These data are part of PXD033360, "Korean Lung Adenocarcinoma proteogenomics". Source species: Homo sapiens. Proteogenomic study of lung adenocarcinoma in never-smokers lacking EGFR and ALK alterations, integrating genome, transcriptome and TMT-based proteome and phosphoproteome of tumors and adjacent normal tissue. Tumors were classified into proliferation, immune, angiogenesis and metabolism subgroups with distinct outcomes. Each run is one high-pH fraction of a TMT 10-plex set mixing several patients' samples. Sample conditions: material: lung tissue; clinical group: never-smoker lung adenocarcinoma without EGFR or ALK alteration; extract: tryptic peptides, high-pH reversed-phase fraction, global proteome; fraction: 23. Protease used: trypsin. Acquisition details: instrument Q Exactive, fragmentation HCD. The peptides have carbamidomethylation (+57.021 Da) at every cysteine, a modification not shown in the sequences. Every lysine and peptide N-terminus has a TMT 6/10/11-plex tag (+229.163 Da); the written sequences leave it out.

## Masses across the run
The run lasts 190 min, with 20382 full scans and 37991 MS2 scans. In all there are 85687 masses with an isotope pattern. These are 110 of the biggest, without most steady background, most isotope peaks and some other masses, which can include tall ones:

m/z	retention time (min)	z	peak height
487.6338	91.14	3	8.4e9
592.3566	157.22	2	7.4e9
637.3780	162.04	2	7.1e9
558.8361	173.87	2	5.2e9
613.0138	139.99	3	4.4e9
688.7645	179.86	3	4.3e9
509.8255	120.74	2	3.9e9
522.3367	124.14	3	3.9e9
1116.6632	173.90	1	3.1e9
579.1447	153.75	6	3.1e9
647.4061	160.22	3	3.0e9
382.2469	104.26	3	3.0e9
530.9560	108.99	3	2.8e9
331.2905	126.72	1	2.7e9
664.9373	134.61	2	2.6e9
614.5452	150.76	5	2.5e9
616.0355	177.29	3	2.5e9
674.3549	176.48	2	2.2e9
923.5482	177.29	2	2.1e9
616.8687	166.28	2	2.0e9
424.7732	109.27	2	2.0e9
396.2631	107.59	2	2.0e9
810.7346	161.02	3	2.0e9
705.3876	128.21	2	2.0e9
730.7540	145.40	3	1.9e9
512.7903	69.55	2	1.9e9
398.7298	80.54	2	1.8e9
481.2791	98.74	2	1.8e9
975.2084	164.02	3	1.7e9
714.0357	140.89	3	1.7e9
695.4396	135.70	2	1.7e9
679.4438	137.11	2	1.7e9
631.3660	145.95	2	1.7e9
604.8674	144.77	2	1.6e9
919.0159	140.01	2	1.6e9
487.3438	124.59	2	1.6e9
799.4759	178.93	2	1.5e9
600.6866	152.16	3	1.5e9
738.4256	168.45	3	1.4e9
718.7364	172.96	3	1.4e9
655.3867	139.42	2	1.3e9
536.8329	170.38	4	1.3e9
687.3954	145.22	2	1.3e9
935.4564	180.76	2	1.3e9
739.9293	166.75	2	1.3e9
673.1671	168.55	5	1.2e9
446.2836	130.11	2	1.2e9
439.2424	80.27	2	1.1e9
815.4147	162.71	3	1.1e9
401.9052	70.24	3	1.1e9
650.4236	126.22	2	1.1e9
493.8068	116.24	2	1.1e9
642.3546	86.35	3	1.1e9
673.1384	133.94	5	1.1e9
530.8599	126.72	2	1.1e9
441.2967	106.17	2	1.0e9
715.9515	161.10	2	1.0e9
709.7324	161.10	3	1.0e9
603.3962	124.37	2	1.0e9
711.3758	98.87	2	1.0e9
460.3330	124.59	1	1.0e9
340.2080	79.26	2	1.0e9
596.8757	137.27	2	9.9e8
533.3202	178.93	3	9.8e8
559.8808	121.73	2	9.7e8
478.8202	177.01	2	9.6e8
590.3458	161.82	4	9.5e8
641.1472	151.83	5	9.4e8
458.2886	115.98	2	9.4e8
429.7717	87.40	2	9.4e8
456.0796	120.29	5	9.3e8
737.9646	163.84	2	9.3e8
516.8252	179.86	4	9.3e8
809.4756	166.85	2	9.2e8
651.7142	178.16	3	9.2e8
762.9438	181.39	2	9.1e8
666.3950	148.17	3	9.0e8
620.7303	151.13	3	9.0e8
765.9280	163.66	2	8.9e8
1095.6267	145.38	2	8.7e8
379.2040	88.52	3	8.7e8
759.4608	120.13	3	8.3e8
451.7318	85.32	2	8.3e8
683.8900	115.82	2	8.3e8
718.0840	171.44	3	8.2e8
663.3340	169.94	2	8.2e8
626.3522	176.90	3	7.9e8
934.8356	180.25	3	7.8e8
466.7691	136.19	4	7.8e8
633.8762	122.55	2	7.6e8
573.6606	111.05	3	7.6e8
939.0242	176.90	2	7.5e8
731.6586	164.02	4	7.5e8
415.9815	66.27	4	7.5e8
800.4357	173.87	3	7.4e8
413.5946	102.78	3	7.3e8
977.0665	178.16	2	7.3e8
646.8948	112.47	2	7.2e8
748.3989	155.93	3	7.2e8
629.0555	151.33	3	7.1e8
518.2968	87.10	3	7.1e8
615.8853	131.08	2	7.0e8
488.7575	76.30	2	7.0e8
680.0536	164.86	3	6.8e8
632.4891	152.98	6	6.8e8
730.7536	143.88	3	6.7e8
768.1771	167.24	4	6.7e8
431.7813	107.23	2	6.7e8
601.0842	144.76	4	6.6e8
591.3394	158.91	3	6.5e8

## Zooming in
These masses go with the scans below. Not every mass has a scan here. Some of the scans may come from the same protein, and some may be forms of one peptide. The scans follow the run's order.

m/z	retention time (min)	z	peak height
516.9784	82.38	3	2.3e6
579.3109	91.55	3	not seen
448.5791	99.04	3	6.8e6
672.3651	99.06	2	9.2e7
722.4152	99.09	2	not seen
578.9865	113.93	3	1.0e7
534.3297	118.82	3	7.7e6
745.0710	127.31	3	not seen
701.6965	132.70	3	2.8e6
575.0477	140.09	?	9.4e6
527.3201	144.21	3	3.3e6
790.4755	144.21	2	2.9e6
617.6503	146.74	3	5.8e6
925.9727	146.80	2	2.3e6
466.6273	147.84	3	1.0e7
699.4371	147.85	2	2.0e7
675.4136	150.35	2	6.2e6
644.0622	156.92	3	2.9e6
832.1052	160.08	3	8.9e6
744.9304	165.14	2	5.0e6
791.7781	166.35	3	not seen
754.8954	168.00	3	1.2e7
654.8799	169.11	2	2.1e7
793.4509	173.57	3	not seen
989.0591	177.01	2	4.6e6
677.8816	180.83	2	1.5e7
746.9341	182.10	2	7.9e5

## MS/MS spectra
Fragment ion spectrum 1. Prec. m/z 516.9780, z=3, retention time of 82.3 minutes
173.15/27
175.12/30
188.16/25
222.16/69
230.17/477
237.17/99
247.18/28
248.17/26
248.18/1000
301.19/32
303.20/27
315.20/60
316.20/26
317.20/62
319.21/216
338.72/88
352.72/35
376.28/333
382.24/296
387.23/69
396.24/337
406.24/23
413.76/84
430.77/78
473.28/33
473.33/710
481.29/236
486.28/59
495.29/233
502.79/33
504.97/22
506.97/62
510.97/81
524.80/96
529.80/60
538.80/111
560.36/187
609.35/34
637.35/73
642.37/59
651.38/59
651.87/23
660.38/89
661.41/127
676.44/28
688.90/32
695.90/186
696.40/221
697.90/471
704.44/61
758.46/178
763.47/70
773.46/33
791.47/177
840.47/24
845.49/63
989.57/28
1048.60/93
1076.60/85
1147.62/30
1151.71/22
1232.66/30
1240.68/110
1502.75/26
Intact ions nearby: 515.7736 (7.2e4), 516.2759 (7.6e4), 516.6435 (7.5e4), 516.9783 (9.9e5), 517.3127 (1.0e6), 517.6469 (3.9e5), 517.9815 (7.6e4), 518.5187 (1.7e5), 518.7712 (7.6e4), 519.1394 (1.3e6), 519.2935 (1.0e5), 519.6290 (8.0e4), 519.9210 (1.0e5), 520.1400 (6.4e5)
Putative IDs: {"YLERLGDPK": 0.80}
Protein: UDP-N-acetylglucosamine transferase subunit ALG13 (ALG13, Q9NP73), if the peptide is right
Annotation: 230.17 [tag ion], 237.17 [y2^2], 376.28 [y1], 387.23 [b4-18^2], 396.24 [b4^2], 473.33 [y2], 481.29 [b6^2], 510.97 [p-18^3], 529.80 [b7-18^2], 538.80 [b7^2], 758.46 [y5], 763.47 [a4], 773.46 [b4-18], 791.47 [b4], 1048.60 [a7], 1076.60 [b7]

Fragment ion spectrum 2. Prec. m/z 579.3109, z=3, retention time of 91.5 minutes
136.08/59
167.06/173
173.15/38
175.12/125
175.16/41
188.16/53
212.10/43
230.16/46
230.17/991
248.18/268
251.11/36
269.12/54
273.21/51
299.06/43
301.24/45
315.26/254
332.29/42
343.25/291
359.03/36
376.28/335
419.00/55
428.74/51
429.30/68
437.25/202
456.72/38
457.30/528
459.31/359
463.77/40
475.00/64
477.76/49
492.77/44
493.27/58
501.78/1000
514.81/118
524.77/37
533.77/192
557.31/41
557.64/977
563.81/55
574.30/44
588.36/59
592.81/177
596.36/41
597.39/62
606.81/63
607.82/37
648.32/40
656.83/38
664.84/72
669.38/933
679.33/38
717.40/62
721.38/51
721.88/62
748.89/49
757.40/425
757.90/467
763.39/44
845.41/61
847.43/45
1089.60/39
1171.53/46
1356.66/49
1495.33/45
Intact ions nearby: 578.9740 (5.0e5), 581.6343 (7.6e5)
Putative IDs: unknown

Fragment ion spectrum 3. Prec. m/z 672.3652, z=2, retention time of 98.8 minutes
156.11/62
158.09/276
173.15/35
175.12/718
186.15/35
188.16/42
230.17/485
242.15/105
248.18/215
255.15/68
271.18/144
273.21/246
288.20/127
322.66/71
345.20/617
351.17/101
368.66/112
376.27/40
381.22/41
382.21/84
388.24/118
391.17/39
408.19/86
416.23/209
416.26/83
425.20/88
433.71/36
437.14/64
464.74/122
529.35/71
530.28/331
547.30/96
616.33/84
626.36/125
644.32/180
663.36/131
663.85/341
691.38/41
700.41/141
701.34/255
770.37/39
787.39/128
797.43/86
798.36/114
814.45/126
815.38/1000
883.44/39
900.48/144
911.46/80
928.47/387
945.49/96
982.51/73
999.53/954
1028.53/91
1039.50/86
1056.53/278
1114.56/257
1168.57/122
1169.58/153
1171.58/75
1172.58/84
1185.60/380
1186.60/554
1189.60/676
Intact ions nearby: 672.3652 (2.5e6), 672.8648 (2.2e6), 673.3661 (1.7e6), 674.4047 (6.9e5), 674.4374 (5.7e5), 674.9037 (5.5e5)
Putative IDs: {"DANNGNLQLR": 0.99}
Protein: Lupus La protein (SSB, P05455)
Annotation: 158.09 [y1-17], 175.12 [y1], 230.17 [tag ion], 242.15 [internal LQ], 271.18 [y2-17], 288.20 [y2], 345.20 [b1], 388.24 [a2], 416.23 [b2], 416.26 [y3], 529.35 [y4], 530.28 [b3], 616.33 [a4], 626.36 [y5-17], 644.32 [b4], 663.36 [p-18^2], 663.85 [p-17^2], 700.41 [y6], 701.34 [b5], 787.39 [a6], 797.43 [y7-17], 798.36 [b6-17], 814.45 [y7], 815.38 [b6], 900.48 [a7], 928.47 [b7], 982.51 [y9-17], 999.53 [y9], 1028.53 [a8], 1039.50 [b8-17], 1056.53 [b8]

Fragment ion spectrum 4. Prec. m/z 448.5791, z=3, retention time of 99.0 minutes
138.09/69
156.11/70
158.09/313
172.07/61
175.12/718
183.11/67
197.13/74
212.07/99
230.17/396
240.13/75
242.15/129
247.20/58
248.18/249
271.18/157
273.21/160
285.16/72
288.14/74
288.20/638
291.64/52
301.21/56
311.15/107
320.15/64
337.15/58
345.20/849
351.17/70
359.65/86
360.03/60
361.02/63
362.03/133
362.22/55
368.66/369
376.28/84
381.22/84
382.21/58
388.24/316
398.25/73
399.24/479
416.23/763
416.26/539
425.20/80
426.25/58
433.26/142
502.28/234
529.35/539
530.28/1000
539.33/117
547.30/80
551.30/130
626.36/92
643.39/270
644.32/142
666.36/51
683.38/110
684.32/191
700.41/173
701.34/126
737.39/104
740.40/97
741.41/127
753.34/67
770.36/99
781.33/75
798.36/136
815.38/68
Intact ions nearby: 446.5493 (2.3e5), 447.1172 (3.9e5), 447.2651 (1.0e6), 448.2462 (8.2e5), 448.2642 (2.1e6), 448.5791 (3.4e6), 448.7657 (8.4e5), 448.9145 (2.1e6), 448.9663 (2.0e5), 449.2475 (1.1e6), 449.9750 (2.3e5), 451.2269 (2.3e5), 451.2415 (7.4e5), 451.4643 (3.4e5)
The same neutral mass as scan 3, at another charge and at about the same time. Shared peaks include scan 3's b4, b5, b6, y1, y2, y3, y4 and y6.
Putative IDs: {"DANNGNLQLR": 0.99}
Protein: Lupus La protein (SSB, P05455)
Annotation: 158.09 [y1-17], 172.07 [internal NG], 175.12 [y1], 230.17 [tag ion], 242.15 [internal LQ], 271.18 [y2-17], 285.16 [internal GNL], 288.20 [y2], 345.20 [b1], 388.24 [a2], 398.25 [y3-18], 399.24 [y3-17], 416.23 [b2], 416.26 [y3], 502.28 [a3], 529.35 [y4], 530.28 [b3], 626.36 [y5-17], 643.39 [y5], 644.32 [b4], 683.38 [y6-17], 684.32 [b5-17], 700.41 [y6], 701.34 [b5], 798.36 [b6-17], 815.38 [b6]

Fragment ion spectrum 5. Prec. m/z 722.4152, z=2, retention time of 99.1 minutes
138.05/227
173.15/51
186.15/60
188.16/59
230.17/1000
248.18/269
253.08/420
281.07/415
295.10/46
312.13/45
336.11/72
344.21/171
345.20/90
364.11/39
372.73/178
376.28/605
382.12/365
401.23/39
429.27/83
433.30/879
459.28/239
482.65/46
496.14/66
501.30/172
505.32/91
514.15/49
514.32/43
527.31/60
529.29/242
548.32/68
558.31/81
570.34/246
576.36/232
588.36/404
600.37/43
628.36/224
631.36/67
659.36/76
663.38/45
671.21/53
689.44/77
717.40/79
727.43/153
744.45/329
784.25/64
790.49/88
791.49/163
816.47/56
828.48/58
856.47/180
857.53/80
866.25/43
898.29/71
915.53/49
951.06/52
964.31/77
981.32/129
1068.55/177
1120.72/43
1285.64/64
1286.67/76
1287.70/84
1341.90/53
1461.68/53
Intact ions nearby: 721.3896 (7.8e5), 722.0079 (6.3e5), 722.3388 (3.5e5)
Putative IDs: {"NGQVVEPDK": 0.99}
Protein: Zinc finger CCCH domain-containing protein 7B (ZC3H7B, Q9UGR2)
Annotation: 230.17 [tag ion], 344.21 [b1], 376.28 [y1], 401.23 [b2], 501.30 [a3], 529.29 [b3], 570.34 [y3-18], 588.36 [y3], 600.37 [a4], 628.36 [b4], 717.40 [y4], 727.43 [b5], 816.47 [y5], 828.48 [a6], 856.47 [b6], 915.53 [y6], 1068.55 [b8]

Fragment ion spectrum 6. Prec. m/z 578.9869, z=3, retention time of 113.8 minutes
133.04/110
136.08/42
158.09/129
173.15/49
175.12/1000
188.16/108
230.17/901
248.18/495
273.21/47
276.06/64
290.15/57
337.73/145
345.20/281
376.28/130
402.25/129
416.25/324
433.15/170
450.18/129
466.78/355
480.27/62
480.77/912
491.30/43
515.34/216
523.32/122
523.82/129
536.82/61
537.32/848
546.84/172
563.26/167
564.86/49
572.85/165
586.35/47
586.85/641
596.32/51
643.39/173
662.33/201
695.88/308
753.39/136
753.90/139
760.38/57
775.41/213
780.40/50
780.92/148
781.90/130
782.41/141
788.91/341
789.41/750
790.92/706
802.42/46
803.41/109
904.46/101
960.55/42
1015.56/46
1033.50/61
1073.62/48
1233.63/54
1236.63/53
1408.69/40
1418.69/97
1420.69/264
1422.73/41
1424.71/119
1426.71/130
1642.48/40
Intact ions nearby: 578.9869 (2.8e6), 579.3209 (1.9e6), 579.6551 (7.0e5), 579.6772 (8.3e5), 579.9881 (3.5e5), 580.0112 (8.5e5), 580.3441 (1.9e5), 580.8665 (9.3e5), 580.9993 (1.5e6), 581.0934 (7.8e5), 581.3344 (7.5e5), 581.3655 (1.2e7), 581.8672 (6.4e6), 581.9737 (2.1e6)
Putative IDs: {"DKEEIVICDR": 0.99}
Protein: Ubiquilin-4 (UBQLN4, Q9NRR5)
Annotation: 133.04 [C(cam) immonium], 158.09 [y1-17], 175.12 [y1], 230.17 [tag ion], 276.06 [internal CD], 290.15 [y2], 345.20 [b1], 416.25 [b3^2], 433.15 [y3-17], 450.18 [y3], 480.77 [b4^2], 537.32 [b5^2], 563.26 [y4], 586.85 [b6^2], 643.39 [b7^2], 662.33 [y5], 695.88 [y9^2], 775.41 [y6], 780.92 [b9^2], 904.46 [y7], 960.55 [b4], 1033.50 [y8], 1073.62 [b5]

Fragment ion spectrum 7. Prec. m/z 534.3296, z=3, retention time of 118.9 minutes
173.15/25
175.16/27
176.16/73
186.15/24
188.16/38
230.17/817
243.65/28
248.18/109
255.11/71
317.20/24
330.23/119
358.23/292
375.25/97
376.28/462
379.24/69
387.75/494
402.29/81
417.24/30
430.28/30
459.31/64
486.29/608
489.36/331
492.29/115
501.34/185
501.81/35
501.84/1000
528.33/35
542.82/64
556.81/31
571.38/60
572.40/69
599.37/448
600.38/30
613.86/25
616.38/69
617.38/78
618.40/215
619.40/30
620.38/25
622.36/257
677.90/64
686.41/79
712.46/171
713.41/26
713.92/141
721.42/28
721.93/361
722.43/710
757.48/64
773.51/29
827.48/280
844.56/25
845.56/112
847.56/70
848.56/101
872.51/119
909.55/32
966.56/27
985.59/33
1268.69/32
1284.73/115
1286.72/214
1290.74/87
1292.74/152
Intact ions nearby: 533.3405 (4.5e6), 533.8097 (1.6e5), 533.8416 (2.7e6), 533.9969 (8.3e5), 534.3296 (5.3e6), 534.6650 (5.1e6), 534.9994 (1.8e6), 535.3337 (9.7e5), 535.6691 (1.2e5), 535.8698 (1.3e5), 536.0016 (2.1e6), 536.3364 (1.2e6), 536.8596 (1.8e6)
Putative IDs: {"QQLLDRELK": 0.99}
Protein: Tyrosine-protein phosphatase non-receptor type 23 (PTPN23, Q9H3S7)
Annotation: 230.17 [tag ion], 330.23 [a1], 358.23 [b1], 376.28 [y1], 379.24 [y4-17^2], 387.75 [y4^2], 486.29 [b2], 489.36 [y2], 492.29 [b6^2], 501.81 [y6^2], 528.33 [p-18^3], 556.81 [b7^2], 571.38 [a3], 599.37 [b3], 613.86 [y8-17^2], 618.40 [y3], 712.46 [b4], 757.48 [y4-17], 827.48 [b5], 872.51 [y5-17], 966.56 [b6-17], 985.59 [y6-17]

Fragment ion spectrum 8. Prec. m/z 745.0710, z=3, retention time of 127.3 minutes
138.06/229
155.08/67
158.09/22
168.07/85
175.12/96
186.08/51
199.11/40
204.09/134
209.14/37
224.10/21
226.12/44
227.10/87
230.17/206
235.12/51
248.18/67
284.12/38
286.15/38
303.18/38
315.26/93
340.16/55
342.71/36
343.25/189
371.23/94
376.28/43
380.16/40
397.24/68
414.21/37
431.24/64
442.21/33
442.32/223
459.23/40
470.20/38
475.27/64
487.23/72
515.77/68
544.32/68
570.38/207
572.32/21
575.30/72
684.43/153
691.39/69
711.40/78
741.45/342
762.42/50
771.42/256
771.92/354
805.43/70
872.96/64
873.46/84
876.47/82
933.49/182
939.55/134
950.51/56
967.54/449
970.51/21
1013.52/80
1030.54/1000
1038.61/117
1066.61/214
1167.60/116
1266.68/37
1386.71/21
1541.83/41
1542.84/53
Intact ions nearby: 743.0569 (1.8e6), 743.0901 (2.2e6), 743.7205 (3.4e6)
Putative IDs: {"LVQNGPEVHPGANFIQQR": 0.99}
Protein: DNA-directed RNA polymerase III subunit RPC1 (POLR3A, O14802)
Annotation: 155.08 [internal GP], 158.09 [y1-17], 175.12 [y1], 199.11 [internal PE-28], 226.12 [internal PGA], 227.10 [internal PE], 230.17 [tag ion], 235.12 [internal HP], 284.12 [internal GPE], 286.15 [y2-17], 303.18 [y2], 315.26 [a1], 340.16 [internal PGAN], 343.25 [b1], 414.21 [y3-17], 431.24 [y3], 442.32 [b2], 487.23 [internal PGANF], 515.77 [y9^2], 544.32 [y4], 570.38 [b3], 684.43 [b4], 691.39 [y5], 741.45 [b5], 805.43 [y6], 876.47 [y7], 933.49 [y8], 939.55 [a7], 950.51 [b7-17], 967.54 [b7], 1013.52 [y9-17], 1030.54 [y9], 1038.61 [a8], 1066.61 [b8], 1167.60 [y10], 1266.68 [y11], 1542.84 [b13]

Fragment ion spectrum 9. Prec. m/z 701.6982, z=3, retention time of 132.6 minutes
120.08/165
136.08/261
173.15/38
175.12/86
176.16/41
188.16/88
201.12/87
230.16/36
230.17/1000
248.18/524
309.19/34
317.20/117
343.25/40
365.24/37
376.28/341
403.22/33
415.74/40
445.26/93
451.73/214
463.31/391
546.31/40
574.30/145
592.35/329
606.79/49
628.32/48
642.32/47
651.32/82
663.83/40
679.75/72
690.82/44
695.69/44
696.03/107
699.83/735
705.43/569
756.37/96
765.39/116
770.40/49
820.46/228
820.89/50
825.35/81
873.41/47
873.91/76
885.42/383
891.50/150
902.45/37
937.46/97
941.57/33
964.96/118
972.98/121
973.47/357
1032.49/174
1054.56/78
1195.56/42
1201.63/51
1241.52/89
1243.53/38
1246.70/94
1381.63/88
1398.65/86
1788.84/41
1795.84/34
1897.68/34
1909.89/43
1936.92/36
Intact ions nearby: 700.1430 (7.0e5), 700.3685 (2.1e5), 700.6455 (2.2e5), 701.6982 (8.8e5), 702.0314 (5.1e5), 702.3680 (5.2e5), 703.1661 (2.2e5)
Putative IDs: {"SQEGRDFYADLESK": 0.99}
Protein: Tyrosine-protein phosphatase non-receptor type 23 (PTPN23, Q9H3S7)
Annotation: 120.08 [F immonium], 136.08 [Y immonium], 230.17 [tag ion], 317.20 [b1], 376.28 [y1], 445.26 [b2], 451.73 [b6^2], 463.31 [y2], 546.31 [a3], 574.30 [b3], 592.35 [y3], 606.79 [b8^2], 642.32 [b9^2], 690.82 [b10-18^2], 695.69 [p-18^3], 696.03 [p-17^3], 699.83 [b10^2], 705.43 [y4], 756.37 [b11^2], 765.39 [y11^2], 770.40 [b5-17], 820.46 [y5], 820.89 [b12^2], 885.42 [b6-17], 891.50 [y6], 902.45 [b6], 1032.49 [b7-17], 1054.56 [y7], 1195.56 [b8-17], 1201.63 [y8], 1381.63 [b10-17], 1398.65 [b10]

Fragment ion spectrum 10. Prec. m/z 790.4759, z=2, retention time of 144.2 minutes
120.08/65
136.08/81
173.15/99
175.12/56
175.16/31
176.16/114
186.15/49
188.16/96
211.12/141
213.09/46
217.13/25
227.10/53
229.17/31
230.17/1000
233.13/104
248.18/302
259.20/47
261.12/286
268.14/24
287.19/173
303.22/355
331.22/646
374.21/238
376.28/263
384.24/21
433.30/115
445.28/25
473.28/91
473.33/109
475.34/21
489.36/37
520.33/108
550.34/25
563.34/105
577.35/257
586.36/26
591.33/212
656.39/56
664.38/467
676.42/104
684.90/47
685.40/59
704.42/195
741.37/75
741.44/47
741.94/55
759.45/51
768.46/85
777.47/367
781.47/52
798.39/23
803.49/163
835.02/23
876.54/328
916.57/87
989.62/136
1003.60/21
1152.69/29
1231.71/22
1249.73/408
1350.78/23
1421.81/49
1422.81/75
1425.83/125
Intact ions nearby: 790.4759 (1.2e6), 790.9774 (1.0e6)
Putative IDs: {"TPYIVLSGSGK": 0.99}
Protein: U4/U6.U5 tri-snRNP-associated protein 1 (SART1, O43290)
Annotation: 136.08 [Y immonium], 230.17 [tag ion], 233.13 [internal PY-28], 261.12 [internal PY], 303.22 [a1], 331.22 [b1], 374.21 [internal PYI], 376.28 [y1], 433.30 [y2], 473.28 [internal PYIV], 520.33 [y3], 563.34 [a3], 577.35 [y4], 586.36 [internal PYIVL], 591.33 [b3], 664.38 [y5], 676.42 [a4], 704.42 [b4], 759.45 [y6-18], 777.47 [y6], 781.47 [p-18^2], 803.49 [b5], 876.54 [y7], 916.57 [b6], 989.62 [y8], 1003.60 [b7], 1152.69 [y9], 1249.73 [y10]

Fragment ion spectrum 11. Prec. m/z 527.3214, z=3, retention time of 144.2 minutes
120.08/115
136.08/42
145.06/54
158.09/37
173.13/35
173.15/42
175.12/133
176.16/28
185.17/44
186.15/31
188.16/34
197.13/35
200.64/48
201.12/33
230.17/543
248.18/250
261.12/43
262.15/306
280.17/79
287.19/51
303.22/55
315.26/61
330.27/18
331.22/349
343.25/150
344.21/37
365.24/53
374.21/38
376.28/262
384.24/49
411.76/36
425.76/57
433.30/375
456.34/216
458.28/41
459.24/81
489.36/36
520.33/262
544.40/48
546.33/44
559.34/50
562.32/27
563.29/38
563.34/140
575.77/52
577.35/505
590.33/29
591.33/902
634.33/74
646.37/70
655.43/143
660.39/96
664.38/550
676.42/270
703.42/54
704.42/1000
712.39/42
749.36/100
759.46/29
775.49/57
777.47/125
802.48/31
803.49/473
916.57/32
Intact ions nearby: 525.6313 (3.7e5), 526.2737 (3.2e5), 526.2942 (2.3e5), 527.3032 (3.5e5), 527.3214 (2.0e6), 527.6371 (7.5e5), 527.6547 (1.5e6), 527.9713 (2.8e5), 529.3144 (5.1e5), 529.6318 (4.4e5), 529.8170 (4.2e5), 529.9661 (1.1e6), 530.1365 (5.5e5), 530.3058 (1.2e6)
The same neutral mass as scan 10, at another charge and at about the same time. The peaks in common include scan 10's b5, b6, y1, y2, y3, y4, y5 and y6.
Putative IDs: {"TPYIVLSGSGK": 0.99}
Protein: U4/U6.U5 tri-snRNP-associated protein 1 (SART1, O43290)
Annotation: 136.08 [Y immonium], 145.06 [internal SG], 173.13 [internal LS-28], 201.12 [internal LS], 230.17 [tag ion], 261.12 [internal PY], 280.17 [y4-18^2], 303.22 [a1], 331.22 [b1], 374.21 [internal PYI], 376.28 [y1], 433.30 [y2], 520.33 [y3], 559.34 [y4-18], 563.34 [a3], 577.35 [y4], 591.33 [b3], 646.37 [y5-18], 664.38 [y5], 676.42 [a4], 704.42 [b4], 759.46 [y6-18], 775.49 [a5], 777.47 [y6], 803.49 [b5], 916.57 [b6]

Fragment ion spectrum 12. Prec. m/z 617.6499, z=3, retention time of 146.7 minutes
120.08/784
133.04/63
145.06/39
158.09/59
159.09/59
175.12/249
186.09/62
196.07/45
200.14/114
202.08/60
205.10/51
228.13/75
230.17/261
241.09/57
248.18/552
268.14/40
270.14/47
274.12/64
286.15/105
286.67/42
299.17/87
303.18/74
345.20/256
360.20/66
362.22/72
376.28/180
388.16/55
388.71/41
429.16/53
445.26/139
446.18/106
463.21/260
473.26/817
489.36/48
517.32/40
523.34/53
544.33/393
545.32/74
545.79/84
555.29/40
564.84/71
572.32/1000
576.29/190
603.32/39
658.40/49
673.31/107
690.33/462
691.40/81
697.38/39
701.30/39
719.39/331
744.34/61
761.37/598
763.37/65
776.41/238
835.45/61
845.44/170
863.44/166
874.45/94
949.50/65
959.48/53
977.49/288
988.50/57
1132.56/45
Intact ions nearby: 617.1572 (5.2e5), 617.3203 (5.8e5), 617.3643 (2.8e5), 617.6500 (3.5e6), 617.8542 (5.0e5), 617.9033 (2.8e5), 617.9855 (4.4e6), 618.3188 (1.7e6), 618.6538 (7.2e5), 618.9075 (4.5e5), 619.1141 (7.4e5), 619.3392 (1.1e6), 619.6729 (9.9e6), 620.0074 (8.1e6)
Putative IDs: {"DQVFGSNLANLCQR": 0.99}
Protein: Rho GTPase-activating protein 12 (ARHGAP12, Q8IWW6)
Annotation: 120.08 [F immonium], 133.04 [C(cam) immonium], 145.06 [internal GS], 158.09 [y1-17], 175.12 [y1], 186.09 [internal AN], 200.14 [internal QV-28], 202.08 [internal SN], 205.10 [internal FG], 228.13 [internal QV], 230.17 [tag ion], 286.15 [y2-17], 299.17 [internal NLA], 303.18 [y2], 345.20 [b1], 388.16 [internal NLC], 445.26 [a2], 446.18 [y3-17], 463.21 [y3], 473.26 [b2], 544.33 [a3], 572.32 [b3], 576.29 [y4], 673.31 [y5-17], 690.33 [y5], 691.40 [a4], 719.39 [b4], 744.34 [y6-17], 761.37 [y6], 776.41 [b5], 835.45 [a6], 845.44 [b6-18], 863.44 [b6], 874.45 [y7], 949.50 [a7], 959.48 [b7-18], 977.49 [b7], 988.50 [y8], 1132.56 [y10]

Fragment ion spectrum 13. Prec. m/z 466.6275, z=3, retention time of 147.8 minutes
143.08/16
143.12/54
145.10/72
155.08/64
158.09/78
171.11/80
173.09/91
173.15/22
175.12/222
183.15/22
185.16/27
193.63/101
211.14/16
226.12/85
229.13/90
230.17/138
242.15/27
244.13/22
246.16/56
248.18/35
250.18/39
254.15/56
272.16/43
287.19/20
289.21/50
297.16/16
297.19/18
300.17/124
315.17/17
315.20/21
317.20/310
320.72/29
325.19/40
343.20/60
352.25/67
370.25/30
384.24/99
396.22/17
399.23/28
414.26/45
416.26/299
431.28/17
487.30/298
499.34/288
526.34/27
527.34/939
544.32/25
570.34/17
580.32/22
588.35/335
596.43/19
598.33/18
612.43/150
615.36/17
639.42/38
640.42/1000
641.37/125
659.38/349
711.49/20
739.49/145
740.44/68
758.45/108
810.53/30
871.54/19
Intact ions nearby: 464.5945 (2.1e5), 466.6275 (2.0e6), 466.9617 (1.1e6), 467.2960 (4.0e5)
Putative IDs: {"SPILVATAVAAR": 0.99}
Protein: ATP-dependent RNA helicase DDX3X (DDX3X, O00571) (or a close relative)
Annotation: 143.08 [internal AA], 143.12 [internal VA-28], 145.10 [internal AT-28], 155.08 [internal AT-18], 158.09 [y1-17], 171.11 [internal VA], 173.09 [internal AT], 175.12 [y1], 183.15 [internal PI-28], 211.14 [internal PI], 226.12 [internal ATA-18], 229.13 [y2-17], 230.17 [tag ion], 242.15 [internal AVA], 244.13 [internal ATA], 246.16 [y2], 254.15 [internal VAT-18], 272.16 [internal VAT], 289.21 [a1], 300.17 [y3-17], 317.20 [b1], 343.20 [internal VATA], 399.23 [y4-17], 414.26 [b2], 416.26 [y4], 487.30 [y5], 499.34 [a3], 527.34 [b3], 570.34 [y6-18], 588.35 [y6], 612.43 [a4], 640.42 [b4], 641.37 [y7-18], 659.38 [y7], 711.49 [a5], 739.49 [b5], 740.44 [y8-18], 758.45 [y8], 810.53 [b6], 871.54 [y9]

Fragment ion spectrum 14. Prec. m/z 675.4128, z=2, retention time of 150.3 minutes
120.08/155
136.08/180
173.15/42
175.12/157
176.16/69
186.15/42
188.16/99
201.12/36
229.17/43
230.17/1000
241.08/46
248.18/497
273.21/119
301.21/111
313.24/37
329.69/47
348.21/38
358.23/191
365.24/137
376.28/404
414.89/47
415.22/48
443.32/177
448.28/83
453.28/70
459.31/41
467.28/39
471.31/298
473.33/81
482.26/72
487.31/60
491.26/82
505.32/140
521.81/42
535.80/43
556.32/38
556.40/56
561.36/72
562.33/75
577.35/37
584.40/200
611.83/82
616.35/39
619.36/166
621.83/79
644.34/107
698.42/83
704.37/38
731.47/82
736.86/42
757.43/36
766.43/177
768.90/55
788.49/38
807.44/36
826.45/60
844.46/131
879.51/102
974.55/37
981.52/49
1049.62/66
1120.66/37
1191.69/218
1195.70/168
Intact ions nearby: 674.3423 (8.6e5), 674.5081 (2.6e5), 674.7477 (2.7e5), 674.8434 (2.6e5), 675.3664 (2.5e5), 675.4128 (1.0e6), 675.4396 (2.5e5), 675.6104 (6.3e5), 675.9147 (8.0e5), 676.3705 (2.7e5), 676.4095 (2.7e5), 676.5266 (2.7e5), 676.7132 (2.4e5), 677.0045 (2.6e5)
Putative IDs: {"AGLLFGGEK": 0.99}
Protein: Hexokinase HKDC1 (HKDC1, Q2TB90)
Annotation: 120.08 [F immonium], 230.17 [tag ion], 273.21 [a1], 301.21 [b1], 358.23 [b2], 376.28 [y1], 443.32 [a3], 471.31 [b3], 487.31 [y2-18], 505.32 [y2], 556.40 [a4], 562.33 [y3], 584.40 [b4], 619.36 [y4], 731.47 [b5], 766.43 [y5], 788.49 [b6], 879.51 [y6], 974.55 [b8], 1049.62 [y8]
Probably co-isolated: EGLDISHLQGQEELLSSQEK/4 at m/z 675.36, with 644.34 [b4], 757.43 [b5], 807.44 [y5], 844.46 [b6], 981.52 [b7]

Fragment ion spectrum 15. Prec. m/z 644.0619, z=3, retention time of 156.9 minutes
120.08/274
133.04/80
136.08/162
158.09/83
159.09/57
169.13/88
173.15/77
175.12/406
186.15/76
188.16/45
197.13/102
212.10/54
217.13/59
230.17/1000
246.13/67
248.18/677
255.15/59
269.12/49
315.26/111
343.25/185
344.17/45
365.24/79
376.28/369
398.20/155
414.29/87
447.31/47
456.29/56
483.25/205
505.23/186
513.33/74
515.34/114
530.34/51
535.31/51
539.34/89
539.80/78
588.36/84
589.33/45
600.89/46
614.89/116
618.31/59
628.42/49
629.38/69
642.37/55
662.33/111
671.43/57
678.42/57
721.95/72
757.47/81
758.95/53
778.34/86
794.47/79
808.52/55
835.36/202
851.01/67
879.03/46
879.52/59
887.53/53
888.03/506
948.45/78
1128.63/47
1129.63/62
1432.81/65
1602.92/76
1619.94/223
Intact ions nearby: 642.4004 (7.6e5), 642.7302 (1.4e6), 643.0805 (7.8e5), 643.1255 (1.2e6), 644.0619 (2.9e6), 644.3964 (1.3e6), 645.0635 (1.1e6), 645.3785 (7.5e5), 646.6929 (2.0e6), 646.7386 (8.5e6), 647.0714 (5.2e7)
Putative IDs: {"LATLNEKLTALER": 0.99}
Protein: Protein BRICK1 (BRK1, Q8WUW1)
Annotation: 158.09 [y1-17], 175.12 [y1], 230.17 [tag ion], 315.26 [a1], 343.25 [b1], 414.29 [b2], 515.34 [b3], 530.34 [y7^2], 589.33 [y5], 614.89 [b7^2], 628.42 [b4], 671.43 [b8^2], 721.95 [b9^2], 757.47 [b10^2], 758.95 [y11^2], 794.47 [y12^2]

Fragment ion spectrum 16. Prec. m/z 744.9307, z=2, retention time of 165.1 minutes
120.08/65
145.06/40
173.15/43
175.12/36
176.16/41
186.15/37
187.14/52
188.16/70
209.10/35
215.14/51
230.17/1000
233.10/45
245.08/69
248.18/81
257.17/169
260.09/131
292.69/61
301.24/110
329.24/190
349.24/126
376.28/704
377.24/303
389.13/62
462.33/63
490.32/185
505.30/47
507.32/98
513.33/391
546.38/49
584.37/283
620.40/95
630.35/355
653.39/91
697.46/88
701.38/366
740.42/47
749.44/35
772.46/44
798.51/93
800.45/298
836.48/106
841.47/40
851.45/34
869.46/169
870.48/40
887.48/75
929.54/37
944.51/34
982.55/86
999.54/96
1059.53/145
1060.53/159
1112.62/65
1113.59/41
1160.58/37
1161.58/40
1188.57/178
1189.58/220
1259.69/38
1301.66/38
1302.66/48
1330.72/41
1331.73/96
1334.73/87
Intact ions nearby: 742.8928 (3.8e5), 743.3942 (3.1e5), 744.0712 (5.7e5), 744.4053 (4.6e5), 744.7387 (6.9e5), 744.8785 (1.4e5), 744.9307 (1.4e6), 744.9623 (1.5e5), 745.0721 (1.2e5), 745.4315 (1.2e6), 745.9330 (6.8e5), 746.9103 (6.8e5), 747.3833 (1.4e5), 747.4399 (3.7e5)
Putative IDs: {"FLYSELMK": 0.99}
Protein: Double-stranded RNA-specific adenosine deaminase (ADAR, P55265)
Annotation: 120.08 [F immonium], 230.17 [tag ion], 349.24 [a1], 376.28 [y1], 377.24 [b1], 462.33 [a2], 490.32 [b2], 507.32 [y2], 620.40 [y3], 653.39 [b3], 740.42 [b4], 749.44 [y4], 836.48 [y5], 841.47 [a5], 851.45 [b5-18], 869.46 [b5], 982.55 [b6], 999.54 [y6], 1112.62 [y7], 1113.59 [b7]

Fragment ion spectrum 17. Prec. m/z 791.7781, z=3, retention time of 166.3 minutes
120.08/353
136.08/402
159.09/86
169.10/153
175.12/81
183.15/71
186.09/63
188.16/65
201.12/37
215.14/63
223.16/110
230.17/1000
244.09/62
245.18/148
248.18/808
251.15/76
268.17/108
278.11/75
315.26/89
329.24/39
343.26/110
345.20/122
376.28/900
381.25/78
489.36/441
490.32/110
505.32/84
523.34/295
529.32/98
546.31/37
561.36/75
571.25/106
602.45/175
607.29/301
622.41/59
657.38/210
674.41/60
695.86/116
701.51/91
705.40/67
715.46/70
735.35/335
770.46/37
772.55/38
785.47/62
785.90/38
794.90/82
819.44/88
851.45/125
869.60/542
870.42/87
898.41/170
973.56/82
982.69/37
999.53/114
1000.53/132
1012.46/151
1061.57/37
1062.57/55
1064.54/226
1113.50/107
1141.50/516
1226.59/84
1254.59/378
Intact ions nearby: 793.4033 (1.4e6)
Putative IDs: {"DFDQYNELHLPAVILK": 0.99}
Protein: Rho GTPase-activating protein 1 (ARHGAP1, Q07960)
Annotation: 120.08 [F immonium], 136.08 [Y immonium], 169.10 [internal PA], 223.16 [internal LH-28], 230.17 [tag ion], 244.09 [internal DQ], 245.18 [y2^2], 251.15 [internal LH], 268.17 [internal PAV], 278.11 [internal YN], 345.20 [b1], 376.28 [y1], 381.25 [internal LPAV], 489.36 [y2], 602.45 [y3], 607.29 [b3], 701.51 [y4], 735.35 [b4], 772.55 [y5], 869.60 [y6], 870.42 [a5], 898.41 [b5], 982.69 [y7], 999.53 [b15^2], 1012.46 [b6], 1141.50 [b7], 1226.59 [a8], 1254.59 [b8]

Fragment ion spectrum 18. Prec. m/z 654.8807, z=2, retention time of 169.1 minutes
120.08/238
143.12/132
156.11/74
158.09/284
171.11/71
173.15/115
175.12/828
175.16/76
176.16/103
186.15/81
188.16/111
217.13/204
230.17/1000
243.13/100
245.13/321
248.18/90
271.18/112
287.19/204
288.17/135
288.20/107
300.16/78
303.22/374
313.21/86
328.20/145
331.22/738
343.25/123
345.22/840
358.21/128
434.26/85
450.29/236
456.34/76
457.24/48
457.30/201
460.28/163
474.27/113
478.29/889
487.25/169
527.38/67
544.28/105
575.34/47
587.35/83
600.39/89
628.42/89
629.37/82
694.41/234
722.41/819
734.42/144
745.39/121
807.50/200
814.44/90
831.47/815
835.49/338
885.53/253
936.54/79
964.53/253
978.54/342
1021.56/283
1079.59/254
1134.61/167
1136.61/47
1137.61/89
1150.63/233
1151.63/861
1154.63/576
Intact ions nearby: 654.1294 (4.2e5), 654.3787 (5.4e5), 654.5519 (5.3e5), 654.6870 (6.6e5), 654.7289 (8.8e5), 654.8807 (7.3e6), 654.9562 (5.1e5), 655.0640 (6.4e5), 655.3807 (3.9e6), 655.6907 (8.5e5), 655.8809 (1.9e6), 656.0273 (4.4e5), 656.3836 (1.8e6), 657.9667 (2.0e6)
Putative IDs: {"TFPFLEGLR": 0.99}
Protein: Nuclear autoantigen Sp-100 (SP100, P23497) (or a close relative)
Annotation: 120.08 [F immonium], 143.12 [internal GL-28], 158.09 [y1-17], 171.11 [internal GL], 175.12 [y1], 217.13 [internal FP-28], 230.17 [tag ion], 243.13 [internal LE], 245.13 [internal FP], 271.18 [y2-17], 288.20 [y2], 300.16 [internal LEG], 303.22 [a1], 328.20 [y3-17], 331.22 [b1], 345.22 [y3], 358.21 [internal PFL], 450.29 [a2], 457.24 [y4-17], 460.28 [b2-18], 474.27 [y4], 478.29 [b2], 487.25 [internal PFLE], 544.28 [internal PFLEG], 575.34 [b3], 587.35 [y5], 694.41 [a4], 722.41 [b4], 734.42 [y6], 807.50 [a5], 814.44 [y7-17], 831.47 [y7], 835.49 [b5], 936.54 [a6], 964.53 [b6], 978.54 [y8], 1021.56 [b7]

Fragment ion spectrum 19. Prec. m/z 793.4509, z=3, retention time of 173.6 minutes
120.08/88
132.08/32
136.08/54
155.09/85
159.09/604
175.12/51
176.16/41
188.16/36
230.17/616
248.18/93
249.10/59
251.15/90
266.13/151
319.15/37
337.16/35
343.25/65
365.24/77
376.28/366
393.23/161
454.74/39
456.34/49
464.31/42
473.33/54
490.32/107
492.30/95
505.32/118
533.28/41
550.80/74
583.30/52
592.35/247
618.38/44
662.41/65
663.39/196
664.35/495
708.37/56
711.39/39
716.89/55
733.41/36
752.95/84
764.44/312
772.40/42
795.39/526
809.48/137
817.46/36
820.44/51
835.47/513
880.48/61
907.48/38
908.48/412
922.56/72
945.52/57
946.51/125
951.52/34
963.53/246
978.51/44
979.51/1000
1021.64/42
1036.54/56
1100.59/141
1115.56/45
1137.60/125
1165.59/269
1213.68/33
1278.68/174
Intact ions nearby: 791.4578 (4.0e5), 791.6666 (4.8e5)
Putative IDs: {"FLTAFLVQISAHSDQNK isolated at M+1": 0.90}
Protein: Rho GTPase-activating protein 1 (ARHGAP1, Q07960)
Annotation: 120.08 [F immonium], 230.17 [tag ion], 376.28 [y1], 490.32 [b2], 618.38 [y3], 662.41 [b4], 733.41 [y4], 809.48 [b5], 820.44 [y5], 880.48 [b14^2], 922.56 [b6], 1021.64 [b7], 1115.56 [y8]

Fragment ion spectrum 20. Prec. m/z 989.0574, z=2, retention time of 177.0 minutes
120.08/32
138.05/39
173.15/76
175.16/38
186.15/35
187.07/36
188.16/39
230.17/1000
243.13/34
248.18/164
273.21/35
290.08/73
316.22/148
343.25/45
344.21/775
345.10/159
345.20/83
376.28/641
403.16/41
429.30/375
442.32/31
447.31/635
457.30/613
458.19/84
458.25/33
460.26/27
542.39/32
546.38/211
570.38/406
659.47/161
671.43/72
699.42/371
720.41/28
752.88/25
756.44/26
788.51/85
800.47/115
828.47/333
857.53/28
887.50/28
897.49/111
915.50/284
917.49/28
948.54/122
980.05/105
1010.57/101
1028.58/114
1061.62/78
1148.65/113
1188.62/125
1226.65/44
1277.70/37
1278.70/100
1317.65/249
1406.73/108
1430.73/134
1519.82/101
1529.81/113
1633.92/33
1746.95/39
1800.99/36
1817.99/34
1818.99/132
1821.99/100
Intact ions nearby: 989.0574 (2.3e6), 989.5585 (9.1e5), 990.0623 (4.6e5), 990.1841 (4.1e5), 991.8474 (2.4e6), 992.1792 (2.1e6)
Putative IDs: unknown

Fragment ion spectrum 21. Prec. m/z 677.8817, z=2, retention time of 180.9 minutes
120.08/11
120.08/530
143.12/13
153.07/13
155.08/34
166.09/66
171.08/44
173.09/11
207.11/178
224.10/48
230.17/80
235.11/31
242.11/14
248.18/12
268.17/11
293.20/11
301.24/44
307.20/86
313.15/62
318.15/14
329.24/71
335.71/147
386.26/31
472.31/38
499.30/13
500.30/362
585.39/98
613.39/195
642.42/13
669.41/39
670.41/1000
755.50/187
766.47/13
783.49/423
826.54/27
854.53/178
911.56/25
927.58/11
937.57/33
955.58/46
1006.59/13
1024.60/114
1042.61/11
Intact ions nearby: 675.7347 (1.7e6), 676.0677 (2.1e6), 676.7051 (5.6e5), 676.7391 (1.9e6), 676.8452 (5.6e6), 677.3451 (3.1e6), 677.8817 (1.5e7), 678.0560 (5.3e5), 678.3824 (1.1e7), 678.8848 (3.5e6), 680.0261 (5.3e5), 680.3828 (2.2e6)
Putative IDs: {"VGNLGLATSFF": 0.99}
Protein: ATP-dependent RNA helicase DDX3X (DDX3X, O00571) (or a close relative)
Annotation: 120.08 [F immonium], 155.08 [internal AT-18], 166.09 [y1], 173.09 [internal AT], 207.11 [internal SF-28], 230.17 [tag ion], 235.11 [internal SF], 301.24 [a1], 313.15 [y2], 329.24 [b1], 386.26 [b2], 472.31 [a3], 500.30 [b3], 585.39 [a4], 613.39 [b4], 642.42 [a5], 670.41 [b5], 755.50 [a6], 766.47 [b6-17], 783.49 [b6], 826.54 [a7], 854.53 [b7], 927.58 [a8], 937.57 [b8-18], 955.58 [b8], 1024.60 [b9-18], 1042.61 [b9]

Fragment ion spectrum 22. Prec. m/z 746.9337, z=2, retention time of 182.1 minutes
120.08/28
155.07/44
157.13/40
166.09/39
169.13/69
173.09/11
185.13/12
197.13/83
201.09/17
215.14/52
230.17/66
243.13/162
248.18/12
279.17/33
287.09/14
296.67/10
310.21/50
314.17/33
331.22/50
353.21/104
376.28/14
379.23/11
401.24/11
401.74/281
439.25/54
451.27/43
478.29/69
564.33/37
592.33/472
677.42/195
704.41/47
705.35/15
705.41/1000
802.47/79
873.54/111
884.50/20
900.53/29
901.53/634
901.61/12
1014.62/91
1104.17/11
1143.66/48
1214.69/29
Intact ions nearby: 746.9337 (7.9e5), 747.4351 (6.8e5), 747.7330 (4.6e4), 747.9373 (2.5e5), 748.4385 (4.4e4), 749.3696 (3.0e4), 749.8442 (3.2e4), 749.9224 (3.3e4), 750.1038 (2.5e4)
Putative IDs: {"TFNLPVLEALF": 0.99}
Protein: Nuclear autoantigen Sp-100 (SP100, P23497)
Annotation: 120.08 [F immonium], 157.13 [internal AL-28], 166.09 [y1], 169.13 [internal PV-28], 173.09 [internal EA-28], 185.13 [internal AL], 197.13 [internal PV], 201.09 [internal EA], 215.14 [internal LE-28], 230.17 [tag ion], 243.13 [internal LE], 279.17 [y2], 310.21 [internal LPV], 314.17 [internal LEA], 331.22 [b1], 439.25 [internal PVLE], 478.29 [b2], 564.33 [a3], 592.33 [b3], 677.42 [a4], 705.41 [b4], 802.47 [b5], 873.54 [a6], 884.50 [b6-17], 901.53 [b6], 1014.62 [b7], 1143.66 [b8], 1214.69 [b9]

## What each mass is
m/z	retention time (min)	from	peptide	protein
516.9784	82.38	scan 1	YLERLGDPK (uncertain)	ALG13, if the peptide is right
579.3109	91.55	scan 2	unlabelled	-
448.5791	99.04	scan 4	DANNGNLQLR	SSB
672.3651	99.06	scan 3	DANNGNLQLR	SSB
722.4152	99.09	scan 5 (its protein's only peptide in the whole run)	NGQVVEPDK	ZC3H7B (rests on one peptide)
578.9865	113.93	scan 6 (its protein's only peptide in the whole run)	DKEEIVICDR	UBQLN4 (rests on one peptide)
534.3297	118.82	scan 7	QQLLDRELK	PTPN23
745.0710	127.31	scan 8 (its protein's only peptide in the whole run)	LVQNGPEVHPGANFIQQR	POLR3A (rests on one peptide)
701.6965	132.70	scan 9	SQEGRDFYADLESK	PTPN23
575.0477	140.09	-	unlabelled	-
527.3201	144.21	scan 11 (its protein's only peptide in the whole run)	TPYIVLSGSGK	SART1 (rests on one peptide)
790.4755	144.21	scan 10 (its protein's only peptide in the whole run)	TPYIVLSGSGK	SART1 (rests on one peptide)
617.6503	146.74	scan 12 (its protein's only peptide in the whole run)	DQVFGSNLANLCQR	ARHGAP12 (rests on one peptide)
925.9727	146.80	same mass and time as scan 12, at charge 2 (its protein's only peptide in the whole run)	DQVFGSNLANLCQR	ARHGAP12 (rests on one peptide)
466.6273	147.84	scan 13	SPILVATAVAAR	DDX3X (or a close relative)
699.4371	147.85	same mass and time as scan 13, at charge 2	SPILVATAVAAR	DDX3X (or a close relative)
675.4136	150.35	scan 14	AGLLFGGEK	HKDC1
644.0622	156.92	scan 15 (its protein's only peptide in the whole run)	LATLNEKLTALER	BRK1 (rests on one peptide)
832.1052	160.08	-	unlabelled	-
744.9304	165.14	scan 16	FLYSELMK	ADAR
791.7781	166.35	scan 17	DFDQYNELHLPAVILK	ARHGAP1
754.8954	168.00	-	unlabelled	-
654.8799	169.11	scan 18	TFPFLEGLR	SP100 (or a close relative)
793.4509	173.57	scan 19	FLTAFLVQISAHSDQNK isolated at M+1	ARHGAP1
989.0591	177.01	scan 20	unlabelled	-
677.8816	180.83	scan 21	VGNLGLATSFF	DDX3X (or a close relative)
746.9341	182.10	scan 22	TFNLPVLEALF	SP100

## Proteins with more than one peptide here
- Scans 7 and 9: 2 peptides of Tyrosine-protein phosphatase non-receptor type 23 (PTPN23, Q9H3S7). These scans cover residues 672-685 and 705-713 of its 1636 residues.
- Scans 13 and 21: 2 peptides of ATP-dependent RNA helicase DDX3X (DDX3X, O00571). These scans cover residues 492-503 and 535-545 of its 662 residues. Each could also come from a close relative.
- Scans 17 and 19: 2 peptides of Rho GTPase-activating protein 1 (ARHGAP1, Q07960). These scans cover residues 304-319 and 370-386 of its 439 residues.
- Scans 18 and 22: 2 peptides of Nuclear autoantigen Sp-100 (SP100, P23497). These scans cover residues 71-79 and 116-126 of its 879 residues. 1 of the peptides could also come from a close relative.